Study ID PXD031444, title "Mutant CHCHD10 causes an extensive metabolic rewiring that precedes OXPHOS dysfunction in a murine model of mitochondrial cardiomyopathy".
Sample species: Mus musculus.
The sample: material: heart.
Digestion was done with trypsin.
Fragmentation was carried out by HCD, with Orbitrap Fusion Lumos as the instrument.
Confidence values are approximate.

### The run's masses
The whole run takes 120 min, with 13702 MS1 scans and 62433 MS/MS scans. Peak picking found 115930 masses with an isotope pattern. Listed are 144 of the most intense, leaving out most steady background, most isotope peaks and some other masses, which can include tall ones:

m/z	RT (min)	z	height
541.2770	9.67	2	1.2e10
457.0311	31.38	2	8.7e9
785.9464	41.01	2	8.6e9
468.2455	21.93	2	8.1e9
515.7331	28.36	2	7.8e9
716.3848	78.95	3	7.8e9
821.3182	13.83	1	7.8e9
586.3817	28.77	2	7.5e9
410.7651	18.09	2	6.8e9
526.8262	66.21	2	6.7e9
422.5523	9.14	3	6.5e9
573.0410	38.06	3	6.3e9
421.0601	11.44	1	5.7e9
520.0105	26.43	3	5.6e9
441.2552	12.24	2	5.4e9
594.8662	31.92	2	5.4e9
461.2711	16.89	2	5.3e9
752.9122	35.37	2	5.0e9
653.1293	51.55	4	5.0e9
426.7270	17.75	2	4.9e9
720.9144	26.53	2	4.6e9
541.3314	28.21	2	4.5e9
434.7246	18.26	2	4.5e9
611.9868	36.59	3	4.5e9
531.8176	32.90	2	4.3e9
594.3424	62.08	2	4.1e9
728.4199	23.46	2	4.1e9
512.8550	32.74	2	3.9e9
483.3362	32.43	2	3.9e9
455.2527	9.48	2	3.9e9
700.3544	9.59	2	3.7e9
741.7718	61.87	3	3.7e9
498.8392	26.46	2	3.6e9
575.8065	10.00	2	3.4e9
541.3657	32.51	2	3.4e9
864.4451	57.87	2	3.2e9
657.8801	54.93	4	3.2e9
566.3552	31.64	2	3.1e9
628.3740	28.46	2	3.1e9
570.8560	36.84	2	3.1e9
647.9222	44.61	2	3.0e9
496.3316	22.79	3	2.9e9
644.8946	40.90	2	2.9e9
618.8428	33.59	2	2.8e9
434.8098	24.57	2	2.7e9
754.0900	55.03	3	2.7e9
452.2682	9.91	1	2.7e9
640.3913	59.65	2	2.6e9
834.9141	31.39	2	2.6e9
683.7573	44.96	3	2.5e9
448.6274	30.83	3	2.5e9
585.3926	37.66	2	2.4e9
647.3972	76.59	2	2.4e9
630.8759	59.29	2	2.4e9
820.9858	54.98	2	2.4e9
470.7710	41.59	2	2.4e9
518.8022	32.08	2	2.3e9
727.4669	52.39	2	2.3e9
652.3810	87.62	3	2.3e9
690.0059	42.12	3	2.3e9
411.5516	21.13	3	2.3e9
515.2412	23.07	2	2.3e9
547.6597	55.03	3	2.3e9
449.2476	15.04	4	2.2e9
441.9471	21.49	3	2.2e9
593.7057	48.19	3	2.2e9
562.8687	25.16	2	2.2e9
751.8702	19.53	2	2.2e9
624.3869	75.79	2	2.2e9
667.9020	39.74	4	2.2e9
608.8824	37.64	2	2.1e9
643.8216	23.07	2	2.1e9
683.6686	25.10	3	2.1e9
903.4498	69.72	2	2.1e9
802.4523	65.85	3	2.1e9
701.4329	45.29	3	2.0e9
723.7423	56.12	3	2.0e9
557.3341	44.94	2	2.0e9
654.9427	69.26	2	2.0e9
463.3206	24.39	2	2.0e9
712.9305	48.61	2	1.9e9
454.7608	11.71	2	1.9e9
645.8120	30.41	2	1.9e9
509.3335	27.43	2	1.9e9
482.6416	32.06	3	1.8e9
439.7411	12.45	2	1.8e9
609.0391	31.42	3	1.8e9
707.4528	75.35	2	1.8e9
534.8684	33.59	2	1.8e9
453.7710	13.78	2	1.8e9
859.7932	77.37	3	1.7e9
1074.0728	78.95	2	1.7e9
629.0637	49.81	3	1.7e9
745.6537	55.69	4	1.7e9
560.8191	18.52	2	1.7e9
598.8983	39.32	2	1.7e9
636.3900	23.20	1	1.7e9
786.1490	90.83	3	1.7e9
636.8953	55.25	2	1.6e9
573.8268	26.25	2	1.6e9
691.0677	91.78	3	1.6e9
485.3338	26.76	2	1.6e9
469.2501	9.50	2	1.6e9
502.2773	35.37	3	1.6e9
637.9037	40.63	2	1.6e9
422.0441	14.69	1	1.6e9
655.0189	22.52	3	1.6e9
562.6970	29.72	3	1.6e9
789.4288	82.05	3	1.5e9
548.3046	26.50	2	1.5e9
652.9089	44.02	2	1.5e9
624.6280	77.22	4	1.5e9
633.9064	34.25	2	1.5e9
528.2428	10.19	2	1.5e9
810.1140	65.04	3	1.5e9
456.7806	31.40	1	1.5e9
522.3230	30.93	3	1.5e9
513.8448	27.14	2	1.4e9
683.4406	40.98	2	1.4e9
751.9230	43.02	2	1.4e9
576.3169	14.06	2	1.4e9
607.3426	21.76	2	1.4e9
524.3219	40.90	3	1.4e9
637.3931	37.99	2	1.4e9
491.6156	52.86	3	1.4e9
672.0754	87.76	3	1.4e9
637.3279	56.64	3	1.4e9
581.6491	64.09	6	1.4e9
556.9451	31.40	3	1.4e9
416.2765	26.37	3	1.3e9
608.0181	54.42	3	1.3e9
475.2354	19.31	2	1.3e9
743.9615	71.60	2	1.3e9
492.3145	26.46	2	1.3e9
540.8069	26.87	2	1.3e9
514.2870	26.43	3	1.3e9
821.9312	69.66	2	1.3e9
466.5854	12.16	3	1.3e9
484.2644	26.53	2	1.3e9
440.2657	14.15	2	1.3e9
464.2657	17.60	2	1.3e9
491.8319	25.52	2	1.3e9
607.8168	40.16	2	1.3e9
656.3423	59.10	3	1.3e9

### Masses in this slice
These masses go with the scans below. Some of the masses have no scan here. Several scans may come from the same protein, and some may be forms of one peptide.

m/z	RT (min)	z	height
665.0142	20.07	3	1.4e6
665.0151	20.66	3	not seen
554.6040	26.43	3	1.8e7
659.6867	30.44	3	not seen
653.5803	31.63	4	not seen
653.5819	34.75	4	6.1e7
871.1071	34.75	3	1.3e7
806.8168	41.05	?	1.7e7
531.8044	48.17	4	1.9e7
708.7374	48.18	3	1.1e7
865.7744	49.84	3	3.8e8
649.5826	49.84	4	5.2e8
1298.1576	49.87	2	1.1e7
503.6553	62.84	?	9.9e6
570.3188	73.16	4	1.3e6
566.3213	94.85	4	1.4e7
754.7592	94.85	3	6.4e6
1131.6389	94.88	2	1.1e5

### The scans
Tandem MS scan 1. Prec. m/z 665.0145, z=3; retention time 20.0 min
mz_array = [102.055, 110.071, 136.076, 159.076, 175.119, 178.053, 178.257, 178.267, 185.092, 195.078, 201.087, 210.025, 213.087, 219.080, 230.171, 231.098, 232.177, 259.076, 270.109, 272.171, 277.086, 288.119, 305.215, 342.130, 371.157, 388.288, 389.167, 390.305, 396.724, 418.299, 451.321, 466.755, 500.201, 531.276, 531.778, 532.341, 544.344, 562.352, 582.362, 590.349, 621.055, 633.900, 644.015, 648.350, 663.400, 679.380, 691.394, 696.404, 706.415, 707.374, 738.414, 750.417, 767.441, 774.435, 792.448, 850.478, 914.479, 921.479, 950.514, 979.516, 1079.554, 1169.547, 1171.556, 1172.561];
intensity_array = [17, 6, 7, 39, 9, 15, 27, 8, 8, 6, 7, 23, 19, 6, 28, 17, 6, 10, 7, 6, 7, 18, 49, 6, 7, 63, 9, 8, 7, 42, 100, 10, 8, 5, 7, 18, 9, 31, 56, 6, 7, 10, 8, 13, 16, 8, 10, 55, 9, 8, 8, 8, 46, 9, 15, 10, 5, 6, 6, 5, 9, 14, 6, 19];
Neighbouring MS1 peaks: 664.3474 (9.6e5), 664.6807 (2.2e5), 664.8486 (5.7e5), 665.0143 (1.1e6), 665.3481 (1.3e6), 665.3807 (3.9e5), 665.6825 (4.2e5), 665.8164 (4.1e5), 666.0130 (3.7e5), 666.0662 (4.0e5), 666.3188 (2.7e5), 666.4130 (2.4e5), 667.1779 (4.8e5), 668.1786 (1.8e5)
Candidate sequences:
#1 SAETEK(tmtpro)EM(ox)ANMK(tmtpro) - 99%
From: Myosin-6 (Myh6, Q02566) (or a close relative)
Interpreted peaks:
102.06  Imm-E
159.08  b2
270.11  b3-H2O
288.12  b3
305.22  cleaved tag
371.16  b4-H2O
389.17  b4
451.32  y1
466.76  b6-H2O++
500.20  b5-H2O
531.28  b7-H2O++
531.78  b7-H2O++ isotope
582.36  y2
663.40  int TEK(tmtpro)
679.38  y3-NH3
691.39  int EK(tmtpro)E
696.40  y3
706.42  y7-CH4SO++
738.41  y7++
750.42  y4-NH3
767.44  y4
792.45  int ETEK(tmtpro)
850.48  y5-CH4SO
914.48  y5
950.51  b6
979.52  y6-CH4SO
1079.55  b7

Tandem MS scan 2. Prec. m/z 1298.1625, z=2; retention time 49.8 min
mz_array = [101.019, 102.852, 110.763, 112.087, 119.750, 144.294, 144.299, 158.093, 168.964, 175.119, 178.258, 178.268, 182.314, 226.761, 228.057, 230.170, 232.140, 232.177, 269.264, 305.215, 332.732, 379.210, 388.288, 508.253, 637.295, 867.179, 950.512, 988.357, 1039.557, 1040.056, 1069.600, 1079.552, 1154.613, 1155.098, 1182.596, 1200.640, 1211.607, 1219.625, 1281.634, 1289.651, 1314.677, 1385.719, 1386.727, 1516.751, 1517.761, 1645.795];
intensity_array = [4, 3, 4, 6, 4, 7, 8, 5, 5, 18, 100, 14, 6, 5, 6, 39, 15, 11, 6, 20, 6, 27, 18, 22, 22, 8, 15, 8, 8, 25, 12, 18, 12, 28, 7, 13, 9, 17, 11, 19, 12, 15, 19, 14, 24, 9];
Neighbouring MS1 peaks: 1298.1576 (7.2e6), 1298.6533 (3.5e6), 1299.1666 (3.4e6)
Relative to scan 1, this peptide measures about 602.29 Da heavier. Recurring here: that scan's b6 and b7. Shifted by that mass, divided by the ion's charge: that scan's y5 to 1516.75 (y10 here), y7++ to 1039.56 (y12++ here).
Candidate sequences:
#1 SAETEK(tmtpro)EMANMK(tmtpro)EEFGR - 99%
From: Myosin-6 (Myh6, Q02566)
Interpreted peaks:
112.09  Imm-R-NH3
158.09  y1-NH3
175.12  y1
232.14  y2
305.22  cleaved tag
379.21  y3
508.25  y4
637.30  y5
950.51  b6
1039.56  y12++
1069.60  y6
1079.55  b7
1182.60  b15++
1200.64  y7
1281.63  b9
1289.65  precursor-NH3++
1314.68  y8
1385.72  y9
1386.73  y9 isotope
1516.75  y10
1517.76  y10 isotope
1645.80  y11

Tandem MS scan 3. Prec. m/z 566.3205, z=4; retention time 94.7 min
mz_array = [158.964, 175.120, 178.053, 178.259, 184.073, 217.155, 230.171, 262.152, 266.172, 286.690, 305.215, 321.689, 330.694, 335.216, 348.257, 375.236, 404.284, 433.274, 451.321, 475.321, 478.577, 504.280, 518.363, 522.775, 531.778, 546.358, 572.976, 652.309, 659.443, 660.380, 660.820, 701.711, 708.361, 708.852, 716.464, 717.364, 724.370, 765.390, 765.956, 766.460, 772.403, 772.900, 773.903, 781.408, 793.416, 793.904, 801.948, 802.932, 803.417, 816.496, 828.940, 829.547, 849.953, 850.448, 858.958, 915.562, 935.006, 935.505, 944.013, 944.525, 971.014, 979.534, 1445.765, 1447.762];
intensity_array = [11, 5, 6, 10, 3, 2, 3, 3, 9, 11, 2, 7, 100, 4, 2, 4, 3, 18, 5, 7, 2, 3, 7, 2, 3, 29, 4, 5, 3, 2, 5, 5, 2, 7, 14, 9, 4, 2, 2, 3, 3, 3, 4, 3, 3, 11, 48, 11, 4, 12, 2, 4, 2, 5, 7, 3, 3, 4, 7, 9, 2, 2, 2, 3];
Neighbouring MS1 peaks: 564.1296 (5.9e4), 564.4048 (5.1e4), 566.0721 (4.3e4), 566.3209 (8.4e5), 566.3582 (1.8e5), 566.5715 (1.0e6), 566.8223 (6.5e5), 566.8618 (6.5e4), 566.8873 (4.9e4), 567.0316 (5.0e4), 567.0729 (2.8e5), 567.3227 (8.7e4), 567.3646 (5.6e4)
Candidate sequences:
#1 (tmtpro)-AGLLGLLEEMRDERLSR - 99%
From: Myosin-6 (Myh6, Q02566) (or a close relative)
Interpreted peaks:
175.12  y1
262.15  y2
266.17  y4++
305.22  cleaved tag
321.69  y5-H2O++
330.69  y5++
348.26  a1
375.24  y3
433.27  b2
478.58  y11+++
518.36  a3
522.78  y8-H2O++
531.78  y8++
546.36  b3
572.98  y14+++
652.31  y10-NH3++
659.44  b4
660.38  y5
660.82  y10++
708.36  y11-H2O++
708.85  y11-NH3++
716.46  b5
717.36  y11++
765.39  y12-NH3++
773.90  y12++
793.42  y13-H2O++
793.90  y13-NH3++
801.95  b12++
829.55  b6
849.95  y14-H2O++
850.45  y14-NH3++
858.96  y14++
935.01  y16-H2O++
935.51  b14-H2O++
944.01  y16++
944.53  b14++

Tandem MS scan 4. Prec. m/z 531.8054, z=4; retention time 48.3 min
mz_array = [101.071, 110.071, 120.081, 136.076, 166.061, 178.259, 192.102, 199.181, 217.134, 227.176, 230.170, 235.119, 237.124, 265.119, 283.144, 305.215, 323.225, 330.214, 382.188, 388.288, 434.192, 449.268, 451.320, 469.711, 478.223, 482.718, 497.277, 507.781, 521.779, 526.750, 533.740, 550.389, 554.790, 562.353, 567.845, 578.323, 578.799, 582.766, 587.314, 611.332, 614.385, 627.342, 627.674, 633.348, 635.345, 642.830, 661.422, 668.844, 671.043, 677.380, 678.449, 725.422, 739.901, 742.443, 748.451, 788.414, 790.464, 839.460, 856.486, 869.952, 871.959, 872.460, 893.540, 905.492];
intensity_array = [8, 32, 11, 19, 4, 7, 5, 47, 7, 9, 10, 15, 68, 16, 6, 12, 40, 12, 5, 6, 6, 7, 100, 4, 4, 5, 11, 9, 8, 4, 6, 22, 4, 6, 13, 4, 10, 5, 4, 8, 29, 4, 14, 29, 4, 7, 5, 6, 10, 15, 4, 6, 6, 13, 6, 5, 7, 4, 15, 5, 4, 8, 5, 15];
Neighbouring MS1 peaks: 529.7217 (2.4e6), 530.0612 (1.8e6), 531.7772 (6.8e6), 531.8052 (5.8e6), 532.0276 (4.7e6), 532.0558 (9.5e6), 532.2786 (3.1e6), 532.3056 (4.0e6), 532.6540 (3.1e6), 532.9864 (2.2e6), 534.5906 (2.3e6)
Candidate sequences:
#1 (tmtpro)-LLGSLDIDHNQYK(tmtpro) - 99%
From: Myosin-6 (Myh6, Q02566) (or a close relative)
Interpreted peaks:
101.07  Imm-Q
110.07  Imm-H
136.08  Imm-Y
305.22  cleaved tag
451.32  y1
497.28  y5++
554.79  y6++
611.33  y7++
614.39  y2
668.84  y8++
725.42  y3-NH3
742.44  y3
788.41  y11-H2O++
839.46  y4-NH3
856.49  y4

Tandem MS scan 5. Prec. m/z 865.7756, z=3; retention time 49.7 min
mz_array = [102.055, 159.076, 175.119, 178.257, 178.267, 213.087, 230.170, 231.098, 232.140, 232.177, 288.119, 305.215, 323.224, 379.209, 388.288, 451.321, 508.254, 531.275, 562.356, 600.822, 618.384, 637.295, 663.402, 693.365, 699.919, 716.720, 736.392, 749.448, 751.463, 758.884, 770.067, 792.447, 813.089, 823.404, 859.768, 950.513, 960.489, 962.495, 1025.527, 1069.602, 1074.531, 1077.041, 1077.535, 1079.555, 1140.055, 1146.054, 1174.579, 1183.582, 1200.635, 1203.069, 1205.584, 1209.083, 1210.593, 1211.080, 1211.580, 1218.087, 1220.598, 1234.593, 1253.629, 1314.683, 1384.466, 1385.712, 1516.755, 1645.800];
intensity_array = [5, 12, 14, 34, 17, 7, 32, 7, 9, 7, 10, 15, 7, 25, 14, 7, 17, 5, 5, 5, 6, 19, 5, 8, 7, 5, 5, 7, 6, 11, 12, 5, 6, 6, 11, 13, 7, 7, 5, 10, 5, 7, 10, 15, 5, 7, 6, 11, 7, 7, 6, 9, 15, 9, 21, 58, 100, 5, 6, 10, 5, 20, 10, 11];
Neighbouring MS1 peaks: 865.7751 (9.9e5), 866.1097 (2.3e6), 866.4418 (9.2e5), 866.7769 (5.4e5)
Same neutral mass as scan 2, at another charge and at about the same time. Shared peaks include that scan's y4, y5, y6, y7, y8, y9, y10 and y11.
Candidate sequences:
#1 SAETEK(tmtpro)EMANMK(tmtpro)EEFGR - 99%
From: Myosin-6 (Myh6, Q02566)
Interpreted peaks:
102.06  Imm-E
159.08  b2
175.12  y1
232.14  y2
288.12  b3
305.22  cleaved tag
379.21  y3
508.25  y4
531.28  b7-H2O++
600.82  y7++
637.30  y5
663.40  int TEK(tmtpro)
693.37  y9++
758.88  y10++
770.07  y14+++
792.45  int ETEK(tmtpro)
813.09  y15+++
823.40  y11++
859.77  precursor-H2O+++
950.51  b6
1069.60  y6
1079.56  b7
1200.64  y7
1210.59  b8
1314.68  y8
1385.71  y9
1516.76  y10
1645.80  y11

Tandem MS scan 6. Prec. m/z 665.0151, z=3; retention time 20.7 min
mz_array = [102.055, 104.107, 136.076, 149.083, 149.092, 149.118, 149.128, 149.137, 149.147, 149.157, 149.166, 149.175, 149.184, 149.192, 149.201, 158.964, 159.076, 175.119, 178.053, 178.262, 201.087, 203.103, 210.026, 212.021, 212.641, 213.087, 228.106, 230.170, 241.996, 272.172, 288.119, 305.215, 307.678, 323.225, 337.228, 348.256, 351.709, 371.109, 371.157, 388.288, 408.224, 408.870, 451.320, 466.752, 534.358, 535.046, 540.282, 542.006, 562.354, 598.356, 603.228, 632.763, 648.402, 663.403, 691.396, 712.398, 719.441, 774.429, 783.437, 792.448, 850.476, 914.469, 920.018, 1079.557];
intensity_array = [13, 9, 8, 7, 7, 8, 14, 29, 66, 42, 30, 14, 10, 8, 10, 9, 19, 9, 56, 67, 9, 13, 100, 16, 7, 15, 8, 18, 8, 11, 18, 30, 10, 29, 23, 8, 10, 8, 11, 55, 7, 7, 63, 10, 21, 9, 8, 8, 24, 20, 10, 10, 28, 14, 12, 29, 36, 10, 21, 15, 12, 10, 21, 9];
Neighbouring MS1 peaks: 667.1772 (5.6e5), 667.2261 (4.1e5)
The same precursor as scan 1. A modification may sit on another residue here, which would move the fragments between the two sites. Shared peaks include scan 1's b2, b3, b7, y1 and y5.
Candidate sequences:
#1 SAETEK(tmtpro)EMANM(ox)K(tmtpro) - 99%
From: Myosin-6 (Myh6, Q02566) (or a close relative)
Interpreted peaks:
102.06  Imm-E
159.08  b2
288.12  b3
305.22  cleaved tag
371.16  b4-H2O
451.32  y1
466.75  b6-H2O++
534.36  y2-CH4SO
540.28  b7++
598.36  y2
648.40  y3-CH4SO
712.40  y3
719.44  y4-CH4SO
783.44  y4
850.48  y5-CH4SO
914.47  y5
1079.56  b7

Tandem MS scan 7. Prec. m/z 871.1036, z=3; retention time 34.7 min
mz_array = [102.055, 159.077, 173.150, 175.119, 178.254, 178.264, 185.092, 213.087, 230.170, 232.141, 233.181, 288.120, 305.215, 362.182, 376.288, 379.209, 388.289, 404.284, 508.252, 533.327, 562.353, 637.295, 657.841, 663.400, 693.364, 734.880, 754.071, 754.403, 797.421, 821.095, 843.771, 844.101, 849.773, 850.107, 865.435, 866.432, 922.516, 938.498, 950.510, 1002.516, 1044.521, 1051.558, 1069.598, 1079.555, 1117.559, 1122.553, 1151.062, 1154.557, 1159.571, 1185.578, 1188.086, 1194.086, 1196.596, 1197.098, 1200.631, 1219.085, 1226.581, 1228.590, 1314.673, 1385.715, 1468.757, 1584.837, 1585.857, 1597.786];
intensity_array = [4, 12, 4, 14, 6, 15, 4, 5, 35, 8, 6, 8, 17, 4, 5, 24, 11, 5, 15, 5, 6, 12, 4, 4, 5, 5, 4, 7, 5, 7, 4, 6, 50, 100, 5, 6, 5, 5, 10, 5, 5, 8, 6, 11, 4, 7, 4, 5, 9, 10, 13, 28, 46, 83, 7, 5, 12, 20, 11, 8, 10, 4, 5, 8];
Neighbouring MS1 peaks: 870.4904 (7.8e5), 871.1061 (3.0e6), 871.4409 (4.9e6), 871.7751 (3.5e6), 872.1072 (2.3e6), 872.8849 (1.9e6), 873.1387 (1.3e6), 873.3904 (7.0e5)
Relative to scan 2, this peptide measures about 15.98 Da heavier. Shared peaks include that scan's y2, y3, y4, y5, y6, y7, y8 and y9.
Candidate sequences:
#1 SAETEK(tmtpro)EM(ox)ANMK(tmtpro)EEFGR - 99%
From: Myosin-6 (Myh6, Q02566)
Interpreted peaks:
102.06  Imm-E
159.08  b2
175.12  y1
232.14  y2
288.12  b3
305.22  cleaved tag
362.18  y3-NH3
379.21  y3
508.25  y4
637.30  y5
657.84  y8++
663.40  int TEK(tmtpro)
693.36  y9++
849.77  precursor-CH4SO+++
850.11  precursor-CH4SO+++ isotope
865.44  precursor-NH3+++
922.52  a6
950.51  b6
1051.56  a7
1069.60  y6
1079.56  b7
1200.63  y7
1219.09  b16++
1226.58  b8
1314.67  y8
1385.72  y9
1468.76  y10-CH4SO

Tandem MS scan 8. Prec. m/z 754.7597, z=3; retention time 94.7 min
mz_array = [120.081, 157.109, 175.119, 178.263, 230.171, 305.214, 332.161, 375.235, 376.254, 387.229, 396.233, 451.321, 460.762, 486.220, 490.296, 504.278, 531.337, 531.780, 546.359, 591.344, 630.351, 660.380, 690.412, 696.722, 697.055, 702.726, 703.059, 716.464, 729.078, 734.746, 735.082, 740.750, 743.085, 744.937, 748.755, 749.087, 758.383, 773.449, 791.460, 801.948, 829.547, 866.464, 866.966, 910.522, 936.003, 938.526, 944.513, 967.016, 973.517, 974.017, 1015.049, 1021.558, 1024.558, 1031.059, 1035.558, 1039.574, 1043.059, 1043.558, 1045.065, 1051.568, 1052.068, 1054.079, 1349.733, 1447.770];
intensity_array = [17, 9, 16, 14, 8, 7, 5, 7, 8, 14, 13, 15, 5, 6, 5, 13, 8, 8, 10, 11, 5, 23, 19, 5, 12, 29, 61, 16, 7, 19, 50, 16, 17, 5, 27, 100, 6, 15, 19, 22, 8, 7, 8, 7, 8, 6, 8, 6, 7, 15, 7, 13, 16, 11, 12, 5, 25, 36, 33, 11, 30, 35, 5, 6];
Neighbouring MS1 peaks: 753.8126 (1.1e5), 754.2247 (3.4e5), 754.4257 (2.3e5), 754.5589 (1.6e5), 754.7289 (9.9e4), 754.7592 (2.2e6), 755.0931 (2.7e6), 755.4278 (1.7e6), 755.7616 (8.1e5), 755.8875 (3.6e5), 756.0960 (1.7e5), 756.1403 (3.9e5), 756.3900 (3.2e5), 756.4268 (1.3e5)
Same neutral mass as scan 3, in a different charge state and at about the same time. Shared peaks include that scan's b5, b6, b12++, b14++, y1, y3, y5 and y8++.
Candidate sequences:
#1 (tmtpro)-AGLLGLLEEMRDERLSR - 99%
From: Myosin-6 (Myh6, Q02566) (or a close relative)
Interpreted peaks:
157.11  y1-H2O
175.12  y1
305.21  cleaved tag
375.24  y3
376.25  b1
531.34  y4
531.78  y8++
546.36  b3
660.38  y5
716.46  b5
748.76  precursor-H2O+++
749.09  precursor-NH3+++
758.38  y6-NH3
801.95  b12++
829.55  b6
866.46  b13++
866.97  b13++ isotope
936.00  b14-NH3++
944.51  b14++

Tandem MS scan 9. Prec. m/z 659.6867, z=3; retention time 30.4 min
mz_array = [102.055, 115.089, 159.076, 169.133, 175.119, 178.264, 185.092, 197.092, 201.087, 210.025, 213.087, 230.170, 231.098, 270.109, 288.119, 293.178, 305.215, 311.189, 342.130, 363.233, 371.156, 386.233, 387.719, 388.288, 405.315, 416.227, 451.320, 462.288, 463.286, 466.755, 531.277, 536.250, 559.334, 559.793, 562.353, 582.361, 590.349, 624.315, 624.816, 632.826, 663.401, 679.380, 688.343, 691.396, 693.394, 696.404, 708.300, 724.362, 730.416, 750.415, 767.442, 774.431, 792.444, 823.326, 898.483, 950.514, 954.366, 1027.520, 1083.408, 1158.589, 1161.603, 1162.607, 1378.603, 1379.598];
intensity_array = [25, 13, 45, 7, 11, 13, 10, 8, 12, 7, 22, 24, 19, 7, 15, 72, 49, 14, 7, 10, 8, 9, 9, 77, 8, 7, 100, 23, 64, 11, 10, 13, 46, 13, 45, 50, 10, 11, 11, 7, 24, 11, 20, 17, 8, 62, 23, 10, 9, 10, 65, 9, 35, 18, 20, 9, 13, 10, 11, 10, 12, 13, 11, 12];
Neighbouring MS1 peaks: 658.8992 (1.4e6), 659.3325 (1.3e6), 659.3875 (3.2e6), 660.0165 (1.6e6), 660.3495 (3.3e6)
Against scan 1, this peptide measures about 15.98 Da lighter. The peaks in common include scan 1's b2, b3, b6, y1, y2, y3 and y4. Shifted by that mass, divided by the ion's charge: scan 1's y5 to 898.48, y7++ to 730.42.
Candidate sequences:
#1 SAETEK(tmtpro)EMANMK(tmtpro) - 90%
From: Myosin-6 (Myh6, Q02566) (or a close relative)
Interpreted peaks:
102.06  Imm-E
159.08  b2
270.11  b3-H2O
288.12  b3
305.22  cleaved tag
371.16  b4-H2O
451.32  y1
466.76  b6-H2O++
531.28  b7-H2O++
582.36  y2
663.40  int TEK(tmtpro)
679.38  y3-NH3
691.40  int EK(tmtpro)E
693.39  int K(tmtpro)EM
696.40  y3
730.42  y7++
750.42  y4-NH3
767.44  y4
792.44  int ETEK(tmtpro)
898.48  y5
950.51  b6
1027.52  y6

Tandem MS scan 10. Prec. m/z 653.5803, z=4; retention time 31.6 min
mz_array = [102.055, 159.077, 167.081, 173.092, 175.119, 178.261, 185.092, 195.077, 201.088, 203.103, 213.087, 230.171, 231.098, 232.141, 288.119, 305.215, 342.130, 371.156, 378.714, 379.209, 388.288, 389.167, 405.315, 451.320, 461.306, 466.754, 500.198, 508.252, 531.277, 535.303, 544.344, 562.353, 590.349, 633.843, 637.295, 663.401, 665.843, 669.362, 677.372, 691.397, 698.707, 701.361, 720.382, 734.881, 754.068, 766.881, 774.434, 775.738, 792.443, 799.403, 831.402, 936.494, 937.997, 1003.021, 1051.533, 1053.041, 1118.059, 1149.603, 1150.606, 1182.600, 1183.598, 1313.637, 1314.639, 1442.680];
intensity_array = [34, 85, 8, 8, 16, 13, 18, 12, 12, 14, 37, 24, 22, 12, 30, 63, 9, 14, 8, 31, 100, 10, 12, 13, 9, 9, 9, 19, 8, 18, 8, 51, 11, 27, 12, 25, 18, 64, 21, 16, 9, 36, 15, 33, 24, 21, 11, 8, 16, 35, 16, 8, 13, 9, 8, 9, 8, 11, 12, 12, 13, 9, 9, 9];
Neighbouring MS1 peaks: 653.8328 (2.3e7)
The same neutral mass as scan 7, at another charge, but 3 min earlier. A modification may sit on another residue here, which would move the fragments between the two sites. The peaks in common include scan 7's b2, b3, y1, y2, y3, y4 and y5.
Candidate sequences:
#1 SAETEK(tmtpro)EMANM(ox)K(tmtpro)EEFGR - 99%
From: Myosin-6 (Myh6, Q02566)
Interpreted peaks:
102.06  Imm-E
159.08  b2
175.12  y1
232.14  y2
288.12  b3
305.22  cleaved tag
371.16  b4-H2O
379.21  y3
389.17  b4
466.75  b6-H2O++
500.20  b5-H2O
508.25  y4
531.28  b7-H2O++
535.30  y6++
633.84  y8-CH4SO++
637.30  y5
663.40  int TEK(tmtpro)
665.84  y8++
669.36  y9-CH4SO++
691.40  int EK(tmtpro)E
698.71  y12+++
701.36  y9++
734.88  y10-CH4SO++
766.88  y10++
792.44  int ETEK(tmtpro)
799.40  y11-CH4SO++
831.40  y11++

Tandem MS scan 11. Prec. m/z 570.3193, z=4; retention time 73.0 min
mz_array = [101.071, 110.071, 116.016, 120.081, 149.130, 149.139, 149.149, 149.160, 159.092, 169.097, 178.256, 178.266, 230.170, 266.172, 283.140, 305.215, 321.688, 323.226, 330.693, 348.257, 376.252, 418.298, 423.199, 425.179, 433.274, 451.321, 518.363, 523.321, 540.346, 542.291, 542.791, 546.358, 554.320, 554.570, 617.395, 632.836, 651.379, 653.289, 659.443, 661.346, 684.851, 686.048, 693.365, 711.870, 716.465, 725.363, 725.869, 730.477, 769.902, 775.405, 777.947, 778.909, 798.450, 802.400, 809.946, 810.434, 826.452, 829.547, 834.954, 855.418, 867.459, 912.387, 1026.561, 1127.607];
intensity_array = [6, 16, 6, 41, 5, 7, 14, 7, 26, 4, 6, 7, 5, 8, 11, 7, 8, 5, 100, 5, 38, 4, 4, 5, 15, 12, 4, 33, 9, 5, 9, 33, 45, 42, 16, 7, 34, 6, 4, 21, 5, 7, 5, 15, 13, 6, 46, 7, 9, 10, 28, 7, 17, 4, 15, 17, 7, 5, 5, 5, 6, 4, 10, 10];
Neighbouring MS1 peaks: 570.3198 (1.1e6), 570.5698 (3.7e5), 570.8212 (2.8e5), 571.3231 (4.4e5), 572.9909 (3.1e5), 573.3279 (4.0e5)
Relative to scan 8, this peptide measures about 15.99 Da heavier. Recurring here: scan 8's b1, b3, b5 and b6. Moved by the same mass, divided by the ion's charge: that scan's b12++ to 809.95.
Candidate sequences:
#1 (tmtpro)-AGLLGLLEEM(ox)RDERLSR - 99%
From: Myosin-6 (Myh6, Q02566) (or a close relative)
Interpreted peaks:
266.17  y4++
305.22  cleaved tag
321.69  y5-H2O++
330.69  y5++
348.26  a1
376.25  b1
433.27  b2
518.36  a3
546.36  b3
554.32  precursor-CH4SO++++
554.57  precursor-CH4SO++++ isotope
659.44  b4
693.37  y11-CH4SO++
716.47  b5
725.36  y11++
775.41  y6
809.95  b12++
829.55  b6

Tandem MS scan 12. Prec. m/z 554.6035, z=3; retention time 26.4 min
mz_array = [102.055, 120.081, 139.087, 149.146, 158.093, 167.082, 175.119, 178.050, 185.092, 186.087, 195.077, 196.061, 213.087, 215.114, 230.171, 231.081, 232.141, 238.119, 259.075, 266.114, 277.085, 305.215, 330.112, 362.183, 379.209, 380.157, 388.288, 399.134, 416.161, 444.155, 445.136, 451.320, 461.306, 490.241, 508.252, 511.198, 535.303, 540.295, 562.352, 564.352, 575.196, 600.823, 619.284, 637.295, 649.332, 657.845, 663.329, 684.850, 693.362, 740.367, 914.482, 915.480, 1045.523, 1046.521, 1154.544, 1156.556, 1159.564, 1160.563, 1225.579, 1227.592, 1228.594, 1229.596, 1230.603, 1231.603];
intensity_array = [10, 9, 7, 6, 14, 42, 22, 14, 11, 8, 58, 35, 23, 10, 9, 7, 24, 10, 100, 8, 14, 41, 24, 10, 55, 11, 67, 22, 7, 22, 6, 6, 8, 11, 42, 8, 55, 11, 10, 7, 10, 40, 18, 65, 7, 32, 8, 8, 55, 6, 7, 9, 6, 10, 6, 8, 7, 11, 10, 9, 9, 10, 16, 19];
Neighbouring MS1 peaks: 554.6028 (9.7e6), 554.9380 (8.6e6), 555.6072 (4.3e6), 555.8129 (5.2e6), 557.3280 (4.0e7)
Compared with scan 7, the neutral mass is about 949.50 Da lighter. Recurring here: that scan's y1, y2, y3, y4, y5, y8++ and y9++. Shifted by that mass: scan 7's b8 to 277.09 (b2 here).
Candidate sequences:
#1 EM(ox)ANMK(tmtpro)EEFGR - 99%
From: Myosin-6 (Myh6, Q02566)
Interpreted peaks:
102.06  a1
120.08  Imm-F
158.09  y1-NH3
175.12  y1
186.09  int AN
213.09  b2-CH4SO
215.11  y2-NH3
232.14  y2
259.08  b2-H2O
277.09  b2
305.22  cleaved tag
330.11  b3-H2O
362.18  y3-NH3
379.21  y3
444.16  b4-H2O
445.14  b4-NH3
490.24  y4-H2O
508.25  y4
535.30  y6++
562.35  int K(tmtpro)E
564.35  int MK(tmtpro)
575.20  b5-H2O
600.82  y7++
619.28  y5-H2O
637.30  y5
649.33  y8-NH3++
657.85  y8++
684.85  y9-NH3++
693.36  y9++
1154.54  b7

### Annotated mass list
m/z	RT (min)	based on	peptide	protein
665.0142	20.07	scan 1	SAETEK(tmtpro)EM(ox)ANMK(tmtpro)	Myh6 (or a close relative)
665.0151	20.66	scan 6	SAETEK(tmtpro)EMANM(ox)K(tmtpro)	Myh6 (or a close relative)
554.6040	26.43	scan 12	EM(ox)ANMK(tmtpro)EEFGR	Myh6
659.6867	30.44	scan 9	SAETEK(tmtpro)EMANMK(tmtpro)	Myh6 (or a close relative)
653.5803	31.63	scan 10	SAETEK(tmtpro)EMANM(ox)K(tmtpro)EEFGR	Myh6
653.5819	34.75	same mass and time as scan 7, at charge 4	SAETEK(tmtpro)EM(ox)ANMK(tmtpro)EEFGR	Myh6
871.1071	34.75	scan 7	SAETEK(tmtpro)EM(ox)ANMK(tmtpro)EEFGR	Myh6
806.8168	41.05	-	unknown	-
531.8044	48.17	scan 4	(tmtpro)-LLGSLDIDHNQYK(tmtpro)	Myh6 (or a close relative)
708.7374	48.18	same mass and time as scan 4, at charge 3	(tmtpro)-LLGSLDIDHNQYK(tmtpro)	Myh6 (or a close relative)
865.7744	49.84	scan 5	SAETEK(tmtpro)EMANMK(tmtpro)EEFGR	Myh6
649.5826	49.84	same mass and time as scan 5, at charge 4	SAETEK(tmtpro)EMANMK(tmtpro)EEFGR	Myh6
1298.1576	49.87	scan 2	SAETEK(tmtpro)EMANMK(tmtpro)EEFGR	Myh6
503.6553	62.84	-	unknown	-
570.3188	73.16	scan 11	(tmtpro)-AGLLGLLEEM(ox)RDERLSR	Myh6 (or a close relative)
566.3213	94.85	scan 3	(tmtpro)-AGLLGLLEEMRDERLSR	Myh6 (or a close relative)
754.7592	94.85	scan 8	(tmtpro)-AGLLGLLEEMRDERLSR	Myh6 (or a close relative)
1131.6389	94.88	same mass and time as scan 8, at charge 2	(tmtpro)-AGLLGLLEEMRDERLSR	Myh6 (or a close relative)

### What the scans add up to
- Scans 1, 2, 3, 4, 5, 6, 7, 8, 9, 10, 11 and 12: 5 peptides of Myosin-6 (Myh6, Q02566). These scans cover residues 747-759, 769-785 and 844-860 of its 1938 residues. 3 of the peptides could also come from a close relative.